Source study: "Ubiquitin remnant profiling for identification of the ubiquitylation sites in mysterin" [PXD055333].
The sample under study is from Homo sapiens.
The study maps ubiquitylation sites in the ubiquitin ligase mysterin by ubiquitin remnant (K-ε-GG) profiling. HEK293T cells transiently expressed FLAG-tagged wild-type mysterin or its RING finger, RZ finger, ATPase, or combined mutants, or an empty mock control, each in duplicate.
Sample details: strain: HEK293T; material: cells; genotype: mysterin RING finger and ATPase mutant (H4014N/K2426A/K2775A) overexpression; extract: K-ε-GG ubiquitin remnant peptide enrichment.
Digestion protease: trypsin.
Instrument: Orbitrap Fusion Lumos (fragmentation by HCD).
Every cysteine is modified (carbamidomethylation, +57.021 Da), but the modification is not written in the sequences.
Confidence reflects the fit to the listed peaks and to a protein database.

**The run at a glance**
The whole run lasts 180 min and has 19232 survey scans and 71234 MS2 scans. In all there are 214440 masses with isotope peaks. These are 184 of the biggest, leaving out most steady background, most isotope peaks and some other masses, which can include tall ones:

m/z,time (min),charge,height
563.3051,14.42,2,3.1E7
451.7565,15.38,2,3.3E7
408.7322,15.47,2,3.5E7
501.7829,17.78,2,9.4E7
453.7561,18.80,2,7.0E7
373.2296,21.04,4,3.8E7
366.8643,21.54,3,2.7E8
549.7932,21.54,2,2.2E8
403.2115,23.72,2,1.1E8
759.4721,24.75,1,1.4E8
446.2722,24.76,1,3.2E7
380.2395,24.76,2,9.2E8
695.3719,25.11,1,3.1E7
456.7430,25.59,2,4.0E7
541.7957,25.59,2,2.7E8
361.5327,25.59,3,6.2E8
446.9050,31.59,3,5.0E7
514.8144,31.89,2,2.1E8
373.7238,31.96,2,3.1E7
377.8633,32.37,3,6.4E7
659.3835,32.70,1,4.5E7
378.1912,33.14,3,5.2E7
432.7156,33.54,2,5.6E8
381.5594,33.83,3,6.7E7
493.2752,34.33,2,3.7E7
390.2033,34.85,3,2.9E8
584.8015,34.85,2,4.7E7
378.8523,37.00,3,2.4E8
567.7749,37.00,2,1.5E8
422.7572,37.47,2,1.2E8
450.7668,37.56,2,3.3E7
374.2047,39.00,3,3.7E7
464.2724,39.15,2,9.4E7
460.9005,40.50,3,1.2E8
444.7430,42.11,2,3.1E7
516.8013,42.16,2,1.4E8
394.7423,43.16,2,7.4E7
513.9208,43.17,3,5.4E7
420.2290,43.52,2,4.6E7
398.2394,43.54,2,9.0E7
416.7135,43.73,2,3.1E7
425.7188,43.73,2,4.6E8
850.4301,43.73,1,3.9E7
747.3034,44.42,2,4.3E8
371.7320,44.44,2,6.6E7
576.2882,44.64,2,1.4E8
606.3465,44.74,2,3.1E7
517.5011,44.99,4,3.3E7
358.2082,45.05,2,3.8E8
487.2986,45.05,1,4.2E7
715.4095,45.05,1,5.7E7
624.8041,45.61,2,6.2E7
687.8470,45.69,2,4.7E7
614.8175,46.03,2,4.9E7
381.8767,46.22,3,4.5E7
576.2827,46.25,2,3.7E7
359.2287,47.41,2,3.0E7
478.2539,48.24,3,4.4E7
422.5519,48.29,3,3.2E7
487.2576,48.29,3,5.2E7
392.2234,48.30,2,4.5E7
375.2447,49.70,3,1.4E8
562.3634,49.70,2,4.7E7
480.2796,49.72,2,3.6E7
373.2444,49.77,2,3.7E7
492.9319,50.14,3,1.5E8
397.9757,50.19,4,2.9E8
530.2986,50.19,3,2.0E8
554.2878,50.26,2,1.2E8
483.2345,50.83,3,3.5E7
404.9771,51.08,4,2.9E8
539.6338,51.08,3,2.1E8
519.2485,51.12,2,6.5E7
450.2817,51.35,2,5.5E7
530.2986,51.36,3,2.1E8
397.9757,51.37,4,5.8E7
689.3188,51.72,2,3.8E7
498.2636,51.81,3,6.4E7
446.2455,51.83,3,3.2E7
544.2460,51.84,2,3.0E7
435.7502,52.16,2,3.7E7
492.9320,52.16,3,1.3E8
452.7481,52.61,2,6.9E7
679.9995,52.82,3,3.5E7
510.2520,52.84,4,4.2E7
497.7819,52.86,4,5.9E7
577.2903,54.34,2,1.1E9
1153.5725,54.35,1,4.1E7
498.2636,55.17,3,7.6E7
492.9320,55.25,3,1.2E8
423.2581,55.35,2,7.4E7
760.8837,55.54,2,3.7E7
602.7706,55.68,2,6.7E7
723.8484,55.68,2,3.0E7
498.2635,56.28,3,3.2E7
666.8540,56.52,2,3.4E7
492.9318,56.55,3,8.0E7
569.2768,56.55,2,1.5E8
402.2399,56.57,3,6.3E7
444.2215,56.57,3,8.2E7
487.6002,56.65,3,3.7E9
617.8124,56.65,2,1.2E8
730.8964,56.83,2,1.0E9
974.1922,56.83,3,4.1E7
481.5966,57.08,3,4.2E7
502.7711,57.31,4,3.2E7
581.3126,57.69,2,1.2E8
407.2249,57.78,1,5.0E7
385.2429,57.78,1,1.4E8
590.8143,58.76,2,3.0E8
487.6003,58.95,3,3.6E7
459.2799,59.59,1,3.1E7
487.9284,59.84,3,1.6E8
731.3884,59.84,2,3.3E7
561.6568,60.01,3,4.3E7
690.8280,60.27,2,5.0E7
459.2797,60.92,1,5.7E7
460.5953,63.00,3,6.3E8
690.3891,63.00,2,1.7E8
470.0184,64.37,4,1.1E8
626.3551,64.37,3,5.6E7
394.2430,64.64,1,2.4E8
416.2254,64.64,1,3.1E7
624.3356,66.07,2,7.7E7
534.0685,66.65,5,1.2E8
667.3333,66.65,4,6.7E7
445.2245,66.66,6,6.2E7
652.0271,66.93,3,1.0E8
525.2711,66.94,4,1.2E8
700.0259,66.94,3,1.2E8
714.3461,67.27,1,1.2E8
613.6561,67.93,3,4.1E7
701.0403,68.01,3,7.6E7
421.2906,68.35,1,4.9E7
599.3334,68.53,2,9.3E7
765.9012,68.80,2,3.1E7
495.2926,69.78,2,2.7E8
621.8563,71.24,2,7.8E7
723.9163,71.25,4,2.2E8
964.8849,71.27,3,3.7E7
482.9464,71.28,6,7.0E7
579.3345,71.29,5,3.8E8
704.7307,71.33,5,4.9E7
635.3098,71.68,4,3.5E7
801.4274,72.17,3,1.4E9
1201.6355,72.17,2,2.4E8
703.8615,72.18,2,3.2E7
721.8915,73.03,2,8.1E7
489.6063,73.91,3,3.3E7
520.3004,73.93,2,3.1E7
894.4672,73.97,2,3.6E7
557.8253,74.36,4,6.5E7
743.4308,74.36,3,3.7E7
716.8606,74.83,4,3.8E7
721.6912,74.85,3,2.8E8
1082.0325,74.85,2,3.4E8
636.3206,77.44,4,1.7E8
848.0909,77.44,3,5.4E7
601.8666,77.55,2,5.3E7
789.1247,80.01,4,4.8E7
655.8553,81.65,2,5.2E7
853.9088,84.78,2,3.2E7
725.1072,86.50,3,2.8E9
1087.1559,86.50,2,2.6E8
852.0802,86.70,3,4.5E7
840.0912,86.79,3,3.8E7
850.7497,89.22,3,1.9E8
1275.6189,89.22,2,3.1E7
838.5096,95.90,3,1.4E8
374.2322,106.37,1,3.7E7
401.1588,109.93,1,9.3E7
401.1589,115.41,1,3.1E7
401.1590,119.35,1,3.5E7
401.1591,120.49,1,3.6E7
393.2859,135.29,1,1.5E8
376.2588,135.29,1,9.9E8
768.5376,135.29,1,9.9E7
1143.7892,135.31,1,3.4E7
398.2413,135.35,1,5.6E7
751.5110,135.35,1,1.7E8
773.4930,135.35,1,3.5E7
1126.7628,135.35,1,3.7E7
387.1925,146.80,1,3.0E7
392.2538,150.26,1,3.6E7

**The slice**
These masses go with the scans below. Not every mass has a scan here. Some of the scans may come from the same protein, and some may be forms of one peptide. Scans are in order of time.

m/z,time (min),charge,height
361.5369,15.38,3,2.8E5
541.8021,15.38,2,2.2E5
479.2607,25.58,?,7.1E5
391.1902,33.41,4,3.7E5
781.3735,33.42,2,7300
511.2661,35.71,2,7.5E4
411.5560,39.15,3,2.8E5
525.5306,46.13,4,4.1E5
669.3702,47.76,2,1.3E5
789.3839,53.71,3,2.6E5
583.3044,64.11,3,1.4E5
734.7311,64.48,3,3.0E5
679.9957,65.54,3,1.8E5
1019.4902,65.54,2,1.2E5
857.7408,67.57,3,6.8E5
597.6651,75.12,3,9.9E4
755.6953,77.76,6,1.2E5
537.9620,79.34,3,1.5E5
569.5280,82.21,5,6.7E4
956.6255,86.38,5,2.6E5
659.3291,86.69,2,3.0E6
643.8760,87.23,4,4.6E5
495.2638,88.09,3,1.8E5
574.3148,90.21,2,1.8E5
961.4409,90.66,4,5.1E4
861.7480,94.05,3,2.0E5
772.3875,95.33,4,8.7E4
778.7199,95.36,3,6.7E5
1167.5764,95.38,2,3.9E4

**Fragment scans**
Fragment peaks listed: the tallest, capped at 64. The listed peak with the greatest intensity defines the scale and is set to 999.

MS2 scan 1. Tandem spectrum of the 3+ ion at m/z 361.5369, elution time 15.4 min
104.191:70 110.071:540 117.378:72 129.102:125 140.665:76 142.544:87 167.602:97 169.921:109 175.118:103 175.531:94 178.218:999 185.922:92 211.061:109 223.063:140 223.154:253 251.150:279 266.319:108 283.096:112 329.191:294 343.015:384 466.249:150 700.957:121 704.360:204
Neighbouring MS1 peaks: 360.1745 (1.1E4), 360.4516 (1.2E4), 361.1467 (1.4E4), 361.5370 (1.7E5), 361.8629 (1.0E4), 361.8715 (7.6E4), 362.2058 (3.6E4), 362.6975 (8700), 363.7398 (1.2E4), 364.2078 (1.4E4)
ID: KHLHTHGPR
Posterior probability: 99%
Source protein: Transcriptional repressor protein YY1 (YY1, P25490)
Explained peaks:
ion	m/z
immonium H	110.071
y3	329.191
y6	704.360
y4	466.249
y1	175.118

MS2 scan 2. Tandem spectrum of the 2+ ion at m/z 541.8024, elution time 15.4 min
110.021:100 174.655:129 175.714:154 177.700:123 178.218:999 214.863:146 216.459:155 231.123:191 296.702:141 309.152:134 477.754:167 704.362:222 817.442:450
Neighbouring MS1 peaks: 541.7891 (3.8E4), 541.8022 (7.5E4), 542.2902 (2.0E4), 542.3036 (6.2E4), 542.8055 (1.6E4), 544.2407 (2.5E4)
ID: KHLHTHGPR
Posterior probability: 90%
Source protein: Transcriptional repressor protein YY1 (YY1, P25490)
Explained peaks:
ion	m/z
y7	817.442
y6	704.362
y8^2	477.754

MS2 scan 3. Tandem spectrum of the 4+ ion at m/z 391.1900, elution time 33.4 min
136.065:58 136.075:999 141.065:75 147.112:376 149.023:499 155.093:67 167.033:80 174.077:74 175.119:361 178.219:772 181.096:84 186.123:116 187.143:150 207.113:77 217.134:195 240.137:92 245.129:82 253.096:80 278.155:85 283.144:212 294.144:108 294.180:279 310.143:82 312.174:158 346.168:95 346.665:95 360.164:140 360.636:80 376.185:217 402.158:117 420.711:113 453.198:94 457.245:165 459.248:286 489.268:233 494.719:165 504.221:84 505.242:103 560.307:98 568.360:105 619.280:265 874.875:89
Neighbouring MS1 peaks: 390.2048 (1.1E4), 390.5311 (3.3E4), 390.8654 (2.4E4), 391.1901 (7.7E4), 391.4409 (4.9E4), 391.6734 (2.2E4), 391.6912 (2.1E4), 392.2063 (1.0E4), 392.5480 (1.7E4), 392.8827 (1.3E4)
ID: GKHDGSHEGTVYFK
Posterior probability: 85%
Source protein: Tubulin-specific chaperone E (TBCE, Q15813)
Explained peaks:
ion	m/z
immonium Y	136.075
y1	147.112
y2	294.180
y3	457.245
b10-H2O^2	494.719
b7^2	360.164
b2	186.123
b9^2	453.198

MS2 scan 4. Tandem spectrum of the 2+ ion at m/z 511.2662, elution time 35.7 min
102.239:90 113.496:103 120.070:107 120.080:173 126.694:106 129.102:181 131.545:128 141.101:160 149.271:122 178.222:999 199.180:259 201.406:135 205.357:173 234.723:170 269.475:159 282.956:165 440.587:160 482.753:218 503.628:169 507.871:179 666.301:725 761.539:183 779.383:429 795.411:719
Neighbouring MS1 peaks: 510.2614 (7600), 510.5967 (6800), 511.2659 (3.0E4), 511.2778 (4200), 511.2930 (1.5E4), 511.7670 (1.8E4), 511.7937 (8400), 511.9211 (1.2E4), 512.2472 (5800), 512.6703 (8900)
ID: no reliable match

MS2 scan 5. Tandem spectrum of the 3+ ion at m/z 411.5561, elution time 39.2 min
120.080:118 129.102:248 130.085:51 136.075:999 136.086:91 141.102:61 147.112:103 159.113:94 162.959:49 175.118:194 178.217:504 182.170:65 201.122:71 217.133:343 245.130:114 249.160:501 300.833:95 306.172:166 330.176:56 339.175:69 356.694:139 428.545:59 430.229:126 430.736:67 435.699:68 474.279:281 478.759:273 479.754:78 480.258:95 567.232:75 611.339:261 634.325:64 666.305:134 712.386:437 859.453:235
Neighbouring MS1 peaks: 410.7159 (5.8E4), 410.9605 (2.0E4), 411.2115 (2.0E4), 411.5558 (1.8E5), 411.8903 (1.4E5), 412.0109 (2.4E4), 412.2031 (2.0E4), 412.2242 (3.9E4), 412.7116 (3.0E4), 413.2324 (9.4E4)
ID: YIPFTHGK[GG]R
Posterior probability: 99%
Source protein: Protein RER1 (RER1, O15258)
Explained peaks:
ion	m/z
immonium Y	136.075
a2	249.160
y5	712.386
internal PF-CO	217.133
y3	474.279
y7^2	478.759
y4	611.339
y6	859.453
y1	175.118
y4^2	306.172
y5^2	356.694
y6^2	430.229
immonium F	120.080
internal PF	245.130

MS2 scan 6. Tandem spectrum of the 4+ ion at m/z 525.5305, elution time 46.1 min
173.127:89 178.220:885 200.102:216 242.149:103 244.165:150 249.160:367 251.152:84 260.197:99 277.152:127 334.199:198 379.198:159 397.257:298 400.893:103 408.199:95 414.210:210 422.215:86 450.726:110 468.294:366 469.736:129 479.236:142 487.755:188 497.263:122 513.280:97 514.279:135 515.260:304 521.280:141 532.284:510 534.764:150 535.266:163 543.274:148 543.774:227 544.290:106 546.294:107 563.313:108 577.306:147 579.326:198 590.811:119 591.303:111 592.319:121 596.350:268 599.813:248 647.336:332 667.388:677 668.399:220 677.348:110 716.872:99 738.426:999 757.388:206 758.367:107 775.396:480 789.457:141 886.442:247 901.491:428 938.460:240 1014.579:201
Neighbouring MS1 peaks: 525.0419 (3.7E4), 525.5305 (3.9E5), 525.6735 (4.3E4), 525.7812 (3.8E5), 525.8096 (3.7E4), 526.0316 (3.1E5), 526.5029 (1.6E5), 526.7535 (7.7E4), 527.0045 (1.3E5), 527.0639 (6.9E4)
ID: RQETK[GG]EAQLYAAQAHLK
Posterior probability: 99%
Source protein: Nuclear autoantigenic sperm protein (NASP, P49321)
Explained peaks:
ion	m/z
y7	738.426
y6	667.388
y8	901.491
y4	468.294
b4	515.260
y3	397.257
y5	596.350
b9^2	599.813
b6	886.442
internal AQ	200.102
b3	414.210
b5	757.388
y9	1014.579
y5-NH3	579.326
y6^2	334.199
b8-NH3^2+i	535.266
b5^2	379.198
b8-NH3^2	534.764
b8^2	543.274
b7^2	479.236
prec-NH3^4	521.280
b9-H2O^2	590.811
b9-NH3^2	591.303
y10-NH3^2	563.313
internal QL	242.149
b11^2	716.872
y2	260.197
internal AQAH	408.199
internal HL	251.152

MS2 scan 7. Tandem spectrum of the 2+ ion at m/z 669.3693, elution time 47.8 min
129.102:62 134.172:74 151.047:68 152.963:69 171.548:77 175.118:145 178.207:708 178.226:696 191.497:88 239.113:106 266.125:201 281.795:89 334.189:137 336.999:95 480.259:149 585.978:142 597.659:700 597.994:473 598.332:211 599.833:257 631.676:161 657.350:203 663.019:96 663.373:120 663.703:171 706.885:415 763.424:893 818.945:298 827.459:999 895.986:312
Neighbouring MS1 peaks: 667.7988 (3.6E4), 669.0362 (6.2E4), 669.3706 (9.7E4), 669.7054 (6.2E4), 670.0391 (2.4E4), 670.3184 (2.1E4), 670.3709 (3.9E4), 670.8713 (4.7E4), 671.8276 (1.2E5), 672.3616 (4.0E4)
ID: no reliable match

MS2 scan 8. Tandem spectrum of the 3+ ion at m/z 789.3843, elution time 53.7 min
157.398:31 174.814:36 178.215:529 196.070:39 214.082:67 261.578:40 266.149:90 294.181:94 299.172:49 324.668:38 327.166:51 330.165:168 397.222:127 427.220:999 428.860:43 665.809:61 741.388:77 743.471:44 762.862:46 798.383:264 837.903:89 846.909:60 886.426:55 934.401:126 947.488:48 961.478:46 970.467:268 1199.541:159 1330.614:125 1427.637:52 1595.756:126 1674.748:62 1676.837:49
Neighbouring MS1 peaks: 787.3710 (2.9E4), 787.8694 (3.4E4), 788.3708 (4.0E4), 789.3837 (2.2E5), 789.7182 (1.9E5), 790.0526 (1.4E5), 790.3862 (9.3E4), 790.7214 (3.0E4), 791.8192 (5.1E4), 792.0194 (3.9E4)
ID: GSSLPGK[GG]PTSPHNGQDPPAPPVD
Posterior probability: 90%
Source protein: Small integral membrane protein 14 (SMIM14, Q96QK8)
Explained peaks:
ion	m/z
y4	427.220
b19^2	970.467
y3	330.165
internal PGK[GG]	397.222
internal PPV	294.181
internal PPA	266.149
b16^2	837.903
b7	741.388
b3-H2O	214.082
b17^2	886.426
y14	1427.637
b4-H2O	327.166

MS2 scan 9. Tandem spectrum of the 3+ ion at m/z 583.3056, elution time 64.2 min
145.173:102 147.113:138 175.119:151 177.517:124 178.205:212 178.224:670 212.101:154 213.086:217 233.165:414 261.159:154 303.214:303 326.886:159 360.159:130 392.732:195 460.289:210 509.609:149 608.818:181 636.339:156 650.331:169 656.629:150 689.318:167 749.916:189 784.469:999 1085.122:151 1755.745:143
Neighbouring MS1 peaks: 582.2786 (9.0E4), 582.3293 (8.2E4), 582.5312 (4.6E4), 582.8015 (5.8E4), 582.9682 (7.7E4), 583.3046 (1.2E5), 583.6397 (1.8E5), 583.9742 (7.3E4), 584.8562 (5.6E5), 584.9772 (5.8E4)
ID: FLESPDFQPNIAK[GG]K
Posterior probability: 90%
Source protein: Serine/threonine-protein phosphatase 2A 56 kDa regulatory subunit delta isoform (PPP2R5D, Q14738) (or a close relative)
Explained peaks:
ion	m/z
y6	784.469
a2	233.165
internal PD	213.086
y3	460.289
y6^2	392.732
b6	689.318
y10^2	636.339
b2	261.159
internal PN	212.101
y1	147.113

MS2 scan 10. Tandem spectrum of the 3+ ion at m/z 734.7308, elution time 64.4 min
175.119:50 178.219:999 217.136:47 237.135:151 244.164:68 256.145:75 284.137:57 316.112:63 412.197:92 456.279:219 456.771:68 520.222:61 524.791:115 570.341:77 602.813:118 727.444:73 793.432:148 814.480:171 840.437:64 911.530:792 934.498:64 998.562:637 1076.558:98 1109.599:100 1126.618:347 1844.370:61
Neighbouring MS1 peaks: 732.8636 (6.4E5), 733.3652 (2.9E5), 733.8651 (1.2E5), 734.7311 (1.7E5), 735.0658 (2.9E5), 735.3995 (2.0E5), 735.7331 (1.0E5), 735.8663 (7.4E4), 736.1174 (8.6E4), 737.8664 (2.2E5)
ID: VHK[GG]ISNPWQSPSGTLPALR
Posterior probability: 90%
Source protein: Metaxin-1 (MTX1, Q13505)
Explained peaks:
ion	m/z
y9	911.530
y10	998.562
y11	1126.618
y8	814.480
b2	237.135
b6	793.432
b9^2	602.813
y11-NH3	1109.599
b8	1076.558
internal PWQ	412.197
internal PW-CO	256.145
y7	727.444
internal PW	284.137
y1	175.119

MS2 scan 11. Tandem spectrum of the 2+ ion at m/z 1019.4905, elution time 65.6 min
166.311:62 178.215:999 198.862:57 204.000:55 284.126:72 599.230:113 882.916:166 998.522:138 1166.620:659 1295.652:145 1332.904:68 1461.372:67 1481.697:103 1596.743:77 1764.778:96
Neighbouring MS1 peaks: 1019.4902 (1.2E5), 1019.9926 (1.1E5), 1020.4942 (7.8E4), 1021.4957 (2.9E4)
ID: ATTPADGEEPAPEAEALAAAR
Posterior probability: 90%
Source protein: EKC/KEOPS complex subunit TP53RK (TP53RK, Q96S44)
Explained peaks:
ion	m/z
y12	1166.620
y18^2	882.916
y13	1295.652
y10	998.522
internal PADGEE	599.230
y15	1481.697
y16	1596.743

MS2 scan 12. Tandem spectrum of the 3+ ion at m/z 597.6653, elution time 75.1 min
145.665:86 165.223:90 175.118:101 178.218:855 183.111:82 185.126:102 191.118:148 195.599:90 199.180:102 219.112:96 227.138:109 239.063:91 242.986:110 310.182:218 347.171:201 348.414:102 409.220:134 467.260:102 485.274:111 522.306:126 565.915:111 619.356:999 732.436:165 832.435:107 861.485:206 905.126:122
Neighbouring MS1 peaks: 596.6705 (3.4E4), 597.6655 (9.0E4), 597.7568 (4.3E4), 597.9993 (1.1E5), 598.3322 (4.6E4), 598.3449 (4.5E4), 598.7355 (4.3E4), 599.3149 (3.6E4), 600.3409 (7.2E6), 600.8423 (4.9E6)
ID: FAQVLEK[GG]ELPLYAR
Posterior probability: 99%
Source protein: Long-chain fatty acid transport protein 4 (SLC27A4, Q6P1M0)
Explained peaks:
ion	m/z
y5	619.356
y5^2	310.182
y7	861.485
b3	347.171
y6	732.436
a2	191.118
y3	409.220
y4	522.306
internal LEK[GG]	485.274
internal LEK[GG]-H2O	467.260
y1	175.118
b2	219.112

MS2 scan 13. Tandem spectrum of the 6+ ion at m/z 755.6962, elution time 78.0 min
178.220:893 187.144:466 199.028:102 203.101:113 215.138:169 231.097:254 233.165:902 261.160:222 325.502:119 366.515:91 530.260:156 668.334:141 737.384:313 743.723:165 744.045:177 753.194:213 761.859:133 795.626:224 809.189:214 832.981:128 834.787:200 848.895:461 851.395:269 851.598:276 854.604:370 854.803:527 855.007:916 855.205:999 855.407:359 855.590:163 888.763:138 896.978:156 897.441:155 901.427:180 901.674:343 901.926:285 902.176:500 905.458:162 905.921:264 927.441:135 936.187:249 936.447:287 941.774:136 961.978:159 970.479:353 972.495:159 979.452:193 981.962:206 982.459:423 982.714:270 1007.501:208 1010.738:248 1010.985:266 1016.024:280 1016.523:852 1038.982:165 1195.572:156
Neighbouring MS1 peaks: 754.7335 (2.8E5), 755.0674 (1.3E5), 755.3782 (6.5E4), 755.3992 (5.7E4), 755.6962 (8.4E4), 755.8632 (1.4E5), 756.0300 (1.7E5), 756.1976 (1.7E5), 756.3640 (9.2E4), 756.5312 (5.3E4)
ID: FITEIWHPNVDKN[Deamidated]GDVCISILHEPGEDKYGYEK[GG]PEER
Posterior probability: 45%
Lower-ranked matches: FITEIWHPN[Deamidated]VDKNGDVCISILHEPGEDKYGYEK[GG]PEER (confidence 5%)
Source protein: Ubiquitin-conjugating enzyme E2 G1 (UBE2G1, P62253), if the peptide is right
Explained peaks, assuming the first:
ion	m/z
a2	233.165
y14^2	905.921
b2	261.160
y16^2	1038.982
y19^2	1195.572
y4	530.260
b11-NH3^2	668.334

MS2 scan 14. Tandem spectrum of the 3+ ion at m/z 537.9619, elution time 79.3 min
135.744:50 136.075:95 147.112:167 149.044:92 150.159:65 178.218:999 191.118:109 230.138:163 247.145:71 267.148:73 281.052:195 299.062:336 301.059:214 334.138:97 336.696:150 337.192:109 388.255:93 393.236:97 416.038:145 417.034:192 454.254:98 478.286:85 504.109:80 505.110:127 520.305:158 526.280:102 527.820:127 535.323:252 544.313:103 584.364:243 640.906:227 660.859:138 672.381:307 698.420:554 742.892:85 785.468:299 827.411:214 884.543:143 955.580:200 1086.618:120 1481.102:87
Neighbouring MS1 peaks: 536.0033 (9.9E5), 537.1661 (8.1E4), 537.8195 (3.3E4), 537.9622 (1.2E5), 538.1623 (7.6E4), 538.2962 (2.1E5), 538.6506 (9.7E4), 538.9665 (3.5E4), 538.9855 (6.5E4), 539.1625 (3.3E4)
ID: KYSFMAVIHFAGLK
Posterior probability: 99%
Source protein: UDP-glucose 4-epimerase (GALE, Q14376)
Explained peaks:
ion	m/z
y6	672.381
y7	785.468
y5	535.323
b7	827.411
y1	147.112
y6^2	336.696
y12^2	660.859
y10	1086.618
y7^2	393.236
immonium Y	136.075
y4	388.255
y9^2	478.286

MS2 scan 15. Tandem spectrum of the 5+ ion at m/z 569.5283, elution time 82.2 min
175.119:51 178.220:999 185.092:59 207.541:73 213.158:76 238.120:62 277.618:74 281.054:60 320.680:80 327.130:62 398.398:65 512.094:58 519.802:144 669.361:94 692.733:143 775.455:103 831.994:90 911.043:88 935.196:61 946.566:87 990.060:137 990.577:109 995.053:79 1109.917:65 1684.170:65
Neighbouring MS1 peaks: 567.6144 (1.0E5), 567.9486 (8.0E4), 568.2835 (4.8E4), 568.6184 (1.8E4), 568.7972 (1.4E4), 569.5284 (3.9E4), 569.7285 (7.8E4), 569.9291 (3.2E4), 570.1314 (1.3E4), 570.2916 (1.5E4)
ID: QAQIEVVPSASALIIKALK[GG]EPPRDR
Posterior probability: 50%
Lower-ranked matches: QAQIEVVPSASALIIK[GG]ALKEPPRDR (confidence 40%)
The fragments leave the site open.
Source protein: Large ribosomal subunit protein uL11 (RPL12, P30050)
Explained peaks, assuming the first:
ion	m/z
y18^3	692.733
y17^2	990.060
y12^2	775.455
b6	669.361
y13^2	831.994
y15^2	911.043
y16^2	946.566
y5^2	320.680
y1	175.119

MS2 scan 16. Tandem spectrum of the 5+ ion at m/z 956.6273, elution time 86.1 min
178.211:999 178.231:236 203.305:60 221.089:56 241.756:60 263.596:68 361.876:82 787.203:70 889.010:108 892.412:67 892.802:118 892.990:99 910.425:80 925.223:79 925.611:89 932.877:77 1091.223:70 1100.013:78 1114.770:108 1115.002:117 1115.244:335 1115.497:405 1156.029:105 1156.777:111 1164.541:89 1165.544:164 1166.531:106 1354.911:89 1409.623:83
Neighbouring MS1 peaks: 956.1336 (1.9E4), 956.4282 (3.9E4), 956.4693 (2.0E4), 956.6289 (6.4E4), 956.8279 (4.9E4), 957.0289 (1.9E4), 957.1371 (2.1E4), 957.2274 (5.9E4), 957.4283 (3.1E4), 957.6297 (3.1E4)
ID: none found

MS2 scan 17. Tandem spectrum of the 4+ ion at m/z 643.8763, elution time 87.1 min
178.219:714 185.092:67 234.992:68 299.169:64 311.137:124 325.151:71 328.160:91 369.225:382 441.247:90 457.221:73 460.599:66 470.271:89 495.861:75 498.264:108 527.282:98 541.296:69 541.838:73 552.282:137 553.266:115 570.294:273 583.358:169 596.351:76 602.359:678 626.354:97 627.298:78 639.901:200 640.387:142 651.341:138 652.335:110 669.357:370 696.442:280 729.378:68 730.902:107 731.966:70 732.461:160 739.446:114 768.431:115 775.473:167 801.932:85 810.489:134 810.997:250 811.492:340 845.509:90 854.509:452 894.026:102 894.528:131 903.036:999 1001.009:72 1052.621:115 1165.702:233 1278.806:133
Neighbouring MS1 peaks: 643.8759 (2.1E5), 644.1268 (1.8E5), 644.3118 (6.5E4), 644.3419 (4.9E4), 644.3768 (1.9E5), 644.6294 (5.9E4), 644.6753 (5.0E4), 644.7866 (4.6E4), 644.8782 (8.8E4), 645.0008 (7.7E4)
ID: QAQIEVVPSASALIIK[GG]ALKEPPR
Posterior probability: 99%
Source protein: Large ribosomal subunit protein uL11 (RPL12, P30050)
Explained peaks:
ion	m/z
y16^2	903.036
y16^3	602.359
y15^2	854.509
y3	369.225
b6	669.357
y14^2+i	811.492
y11^2	696.442
b5	570.294
y14^2	810.997
y9	1165.702
y10^2	639.901
y9^2	583.358
y13^2	775.473
b6-H2O	651.341
b5-H2O	552.282
y7	810.489
y10	1278.806
y16-NH3^2	894.528
b3-NH3	311.137
b5-NH3	553.266
b7	768.431
y8	1052.621
y6	739.446
b6-NH3	652.335
y4	498.264
y16-H2O^2	894.026
internal PSASAL	527.282
y5	626.354
b3	328.160
b4	441.247
y15-H2O^2	845.509
y12^2	731.966
internal PS	185.092

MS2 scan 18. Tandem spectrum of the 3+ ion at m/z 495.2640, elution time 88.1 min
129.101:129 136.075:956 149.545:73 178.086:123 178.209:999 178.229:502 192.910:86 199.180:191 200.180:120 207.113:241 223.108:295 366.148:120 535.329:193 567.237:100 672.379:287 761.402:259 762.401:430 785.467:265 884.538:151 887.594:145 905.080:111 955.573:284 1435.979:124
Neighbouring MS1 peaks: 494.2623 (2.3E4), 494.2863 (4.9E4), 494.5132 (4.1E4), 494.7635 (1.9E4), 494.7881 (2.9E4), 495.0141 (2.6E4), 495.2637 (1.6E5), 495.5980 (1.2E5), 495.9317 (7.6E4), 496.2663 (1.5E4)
Relative to scan 14, this peptide measures about 128.09 Da lighter. The peaks in common include scan 14's y5, y6 and y7.
ID: YSFMAVIHFAGLK
Posterior probability: 90%
Source protein: UDP-glucose 4-epimerase (GALE, Q14376)
Explained peaks:
ion	m/z
immonium Y	136.075
a2	223.108
y6	672.379
y9	955.573
y7	785.467
y5	535.329
y8	884.538
y1-H2O	129.101
internal SFM	366.148

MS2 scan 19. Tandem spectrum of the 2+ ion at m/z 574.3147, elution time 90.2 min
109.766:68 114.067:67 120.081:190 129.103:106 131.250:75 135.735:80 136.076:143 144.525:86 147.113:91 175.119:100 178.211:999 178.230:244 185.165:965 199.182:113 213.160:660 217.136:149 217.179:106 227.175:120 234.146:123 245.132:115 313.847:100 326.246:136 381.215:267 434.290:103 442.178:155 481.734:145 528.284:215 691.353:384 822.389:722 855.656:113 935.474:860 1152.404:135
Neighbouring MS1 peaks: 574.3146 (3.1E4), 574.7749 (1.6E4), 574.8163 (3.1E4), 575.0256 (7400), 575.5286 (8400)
ID: VLIMYFFSK
Posterior probability: 99%
Source protein: Nucleoporin NDC1 (NDC1, Q9BTX1)
Explained peaks:
ion	m/z
a2	185.165
y7	935.474
y6	822.389
b2	213.160
y5	691.353
y3	381.215
y4	528.284
immonium F	120.081
internal MYF	442.178
internal IM-CO	217.136
immonium Y	136.076
b3	326.246
y2	234.146
internal LI	227.175
internal IM	245.132
internal LI-CO	199.182
y1-H2O	129.103
y1	147.113

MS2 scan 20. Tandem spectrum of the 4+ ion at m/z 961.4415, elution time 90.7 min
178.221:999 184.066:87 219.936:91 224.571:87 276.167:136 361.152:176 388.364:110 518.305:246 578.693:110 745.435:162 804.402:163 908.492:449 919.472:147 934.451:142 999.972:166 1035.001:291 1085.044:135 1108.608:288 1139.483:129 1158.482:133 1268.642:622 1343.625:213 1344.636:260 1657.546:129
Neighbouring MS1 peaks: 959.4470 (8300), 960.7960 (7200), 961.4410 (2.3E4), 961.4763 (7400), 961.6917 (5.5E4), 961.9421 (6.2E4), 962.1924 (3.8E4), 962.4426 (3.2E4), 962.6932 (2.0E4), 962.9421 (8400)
ID: SSWVMTCAYAPSGNYVACGGLDNICSIYNLK[GG]TR
Posterior probability: 90%
Source protein: Guanine nucleotide-binding protein G(I)/G(S)/G(T) subunit beta-1 (GNB1, P62873) (or a close relative)
Explained peaks:
ion	m/z
y9	1268.642
y6	908.492
y17^2	1035.001
y8	1108.608
y3	518.305
y23^2	1343.625
b3	361.152
y5	745.435
y15^2	919.472
y2	276.167
b10-H2O	1139.483

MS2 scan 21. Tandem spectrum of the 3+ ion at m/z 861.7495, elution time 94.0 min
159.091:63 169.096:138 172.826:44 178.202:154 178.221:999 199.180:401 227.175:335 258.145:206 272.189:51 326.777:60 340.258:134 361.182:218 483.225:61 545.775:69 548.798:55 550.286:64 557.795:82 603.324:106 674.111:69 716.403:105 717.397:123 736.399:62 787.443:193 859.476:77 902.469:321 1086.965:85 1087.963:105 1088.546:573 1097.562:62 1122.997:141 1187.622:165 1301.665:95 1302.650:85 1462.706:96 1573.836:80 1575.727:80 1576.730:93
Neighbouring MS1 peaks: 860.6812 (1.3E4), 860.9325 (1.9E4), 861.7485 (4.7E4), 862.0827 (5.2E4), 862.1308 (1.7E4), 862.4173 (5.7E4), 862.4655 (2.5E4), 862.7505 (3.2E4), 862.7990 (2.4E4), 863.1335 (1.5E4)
ID: LLLAGYDDFNCNVWDALK[GG]ADR
Posterior probability: 99%
Source protein: Guanine nucleotide-binding protein G(I)/G(S)/G(T) subunit beta-1 (GNB1, P62873)
Explained peaks:
ion	m/z
y8	1088.546
a2	199.180
b2	227.175
y7	902.469
y3	361.182
y6	787.443
y9	1187.622
b3	340.258
y4	603.324
y5	716.403
y10	1301.665
y12+i	1576.730
y17^2	1086.965
y12	1575.727
immonium W	159.091

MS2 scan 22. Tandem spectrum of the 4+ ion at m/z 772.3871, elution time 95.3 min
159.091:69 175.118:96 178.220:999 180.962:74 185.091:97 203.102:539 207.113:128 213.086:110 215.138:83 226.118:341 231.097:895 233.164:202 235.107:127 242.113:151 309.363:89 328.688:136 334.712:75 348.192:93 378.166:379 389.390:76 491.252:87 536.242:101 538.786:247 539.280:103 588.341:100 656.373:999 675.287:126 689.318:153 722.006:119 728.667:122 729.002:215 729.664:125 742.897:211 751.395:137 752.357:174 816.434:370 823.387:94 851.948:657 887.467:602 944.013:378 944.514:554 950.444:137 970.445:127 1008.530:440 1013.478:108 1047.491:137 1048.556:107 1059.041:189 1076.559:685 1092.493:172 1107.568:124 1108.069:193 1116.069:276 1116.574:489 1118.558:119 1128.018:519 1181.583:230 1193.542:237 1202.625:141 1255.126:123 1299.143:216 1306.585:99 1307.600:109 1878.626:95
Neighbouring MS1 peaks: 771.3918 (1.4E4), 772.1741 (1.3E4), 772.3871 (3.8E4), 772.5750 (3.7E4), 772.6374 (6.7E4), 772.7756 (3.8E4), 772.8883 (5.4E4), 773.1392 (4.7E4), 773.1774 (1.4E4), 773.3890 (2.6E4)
ID: TEFLSFMNTELAAFTK[GG]NQKDPGVLDR
Posterior probability: 60%
Lower-ranked matches: TEFLSFMNTELAAFTKNQK[GG]DPGVLDR (confidence 40%)
The fragments leave the site open.
Source protein: Protein S100-A11 (S100A11, P31949)
Explained peaks, assuming the first:
ion	m/z
y6	656.373
b2	231.097
y14^2	851.948
y15^2	887.467
y16^2+i	944.514
a2	203.102
y19^2+i	1116.574
y17^2	1008.530
b3	378.166
y16^2	944.013
y13^2	816.434
y19^2	1116.069
y20^2	1181.583
y12^2	742.897
y19-NH3^2+i	1108.069
y18^2	1059.041
y6^2	328.688
internal SF-CO	207.113
b8	970.445
internal SF	235.107
y19-NH3^2	1107.568
y21^2	1255.126
b2-H2O	213.086
y1	175.118
internal FLS	348.192
b4	491.252

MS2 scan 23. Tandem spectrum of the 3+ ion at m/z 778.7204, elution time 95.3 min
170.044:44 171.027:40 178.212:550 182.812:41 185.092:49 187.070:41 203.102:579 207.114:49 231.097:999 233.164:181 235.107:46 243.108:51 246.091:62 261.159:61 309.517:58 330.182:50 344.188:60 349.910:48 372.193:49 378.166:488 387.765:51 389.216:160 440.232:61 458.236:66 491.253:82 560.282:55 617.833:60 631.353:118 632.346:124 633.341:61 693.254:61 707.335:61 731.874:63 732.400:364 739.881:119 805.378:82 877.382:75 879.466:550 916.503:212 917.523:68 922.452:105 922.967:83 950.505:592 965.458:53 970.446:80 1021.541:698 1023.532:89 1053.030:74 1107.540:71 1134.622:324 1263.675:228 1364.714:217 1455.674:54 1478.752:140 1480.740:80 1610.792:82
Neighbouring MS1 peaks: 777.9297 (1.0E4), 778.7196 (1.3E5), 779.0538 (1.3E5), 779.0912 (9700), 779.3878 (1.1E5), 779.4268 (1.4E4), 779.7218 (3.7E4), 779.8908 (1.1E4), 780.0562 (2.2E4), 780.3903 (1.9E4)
ID: TEFLSFMNTELAAFTK[GG]NQK
Posterior probability: 99%
Source protein: Protein S100-A11 (S100A11, P31949)
Explained peaks:
ion	m/z
b2	231.097
y8	1021.541
y7	950.505
a2	203.102
y6	879.466
b3	378.166
y5	732.400
y9	1134.622
y10	1263.675
y11	1364.714
internal FL-CO	233.164
y3	389.216
y12	1478.752
y10^2	632.346
y12^2	739.881
y4	631.353
y15^2	922.452
b4	491.253
b8	970.446
internal TK[GG]N	458.236
internal MN	246.091
b6-H2O	707.335
y6^2	440.232
internal FL	261.159
b13	1455.674
internal NQ	243.108
y3-NH3	372.193
internal SF-CO	207.114
internal SF	235.107

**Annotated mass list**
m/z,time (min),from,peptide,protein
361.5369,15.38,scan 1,KHLHTHGPR,YY1
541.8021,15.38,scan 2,KHLHTHGPR,YY1
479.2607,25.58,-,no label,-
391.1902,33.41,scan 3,GKHDGSHEGTVYFK,TBCE
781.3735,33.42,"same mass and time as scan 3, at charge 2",GKHDGSHEGTVYFK,TBCE
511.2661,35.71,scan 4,no label,-
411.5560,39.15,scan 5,YIPFTHGK[GG]R,RER1
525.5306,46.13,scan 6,RQETK[GG]EAQLYAAQAHLK,NASP
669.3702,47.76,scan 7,no label,-
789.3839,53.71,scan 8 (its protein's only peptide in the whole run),GSSLPGK[GG]PTSPHNGQDPPAPPVD,SMIM14 (rests on one peptide)
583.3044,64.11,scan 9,FLESPDFQPNIAK[GG]K,PPP2R5D (or a close relative)
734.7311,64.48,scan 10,VHK[GG]ISNPWQSPSGTLPALR,MTX1
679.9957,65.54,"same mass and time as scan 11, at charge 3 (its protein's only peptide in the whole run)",ATTPADGEEPAPEAEALAAAR,TP53RK (rests on one peptide)
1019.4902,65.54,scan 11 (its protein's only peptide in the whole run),ATTPADGEEPAPEAEALAAAR,TP53RK (rests on one peptide)
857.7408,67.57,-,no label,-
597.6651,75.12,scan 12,FAQVLEK[GG]ELPLYAR,SLC27A4
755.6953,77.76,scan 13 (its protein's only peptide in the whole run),FITEIWHPNVDKN[Deamidated]GDVCISILHEPGEDKYGYEK[GG]PEER (only a guess),"UBE2G1, if the peptide is right (rests on one peptide)"
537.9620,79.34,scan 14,KYSFMAVIHFAGLK,GALE
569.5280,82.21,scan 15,QAQIEVVPSASALIIKALK[GG]EPPRDR (site uncertain),RPL12
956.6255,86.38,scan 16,no label,-
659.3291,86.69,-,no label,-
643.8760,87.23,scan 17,QAQIEVVPSASALIIK[GG]ALKEPPR,RPL12
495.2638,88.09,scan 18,YSFMAVIHFAGLK,GALE
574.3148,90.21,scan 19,VLIMYFFSK,NDC1
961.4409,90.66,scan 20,SSWVMTCAYAPSGNYVACGGLDNICSIYNLK[GG]TR,GNB1 (or a close relative)
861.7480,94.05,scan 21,LLLAGYDDFNCNVWDALK[GG]ADR,GNB1
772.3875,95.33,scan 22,TEFLSFMNTELAAFTK[GG]NQKDPGVLDR (site uncertain),S100A11
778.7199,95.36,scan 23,TEFLSFMNTELAAFTK[GG]NQK,S100A11
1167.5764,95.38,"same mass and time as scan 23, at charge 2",TEFLSFMNTELAAFTK[GG]NQK,S100A11

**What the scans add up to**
- Scans 14 and 18: 2 peptides of UDP-glucose 4-epimerase (GALE, Q14376). These scans cover residues 79-92 of its 348 residues.
- Scans 15 and 17: 2 peptides of Large ribosomal subunit protein uL11 (RPL12, P30050). These scans cover residues 68-92 of its 165 residues.
- Scans 20 and 21: 2 peptides of Guanine nucleotide-binding protein G(I)/G(S)/G(T) subunit beta-1 (GNB1, P62873). These scans cover residues 97-129 and 284-304 of its 340 residues. 1 of the peptides could also come from a close relative.
- Scans 22 and 23: 2 peptides of Protein S100-A11 (S100A11, P31949). These scans cover residues 37-62 of its 105 residues.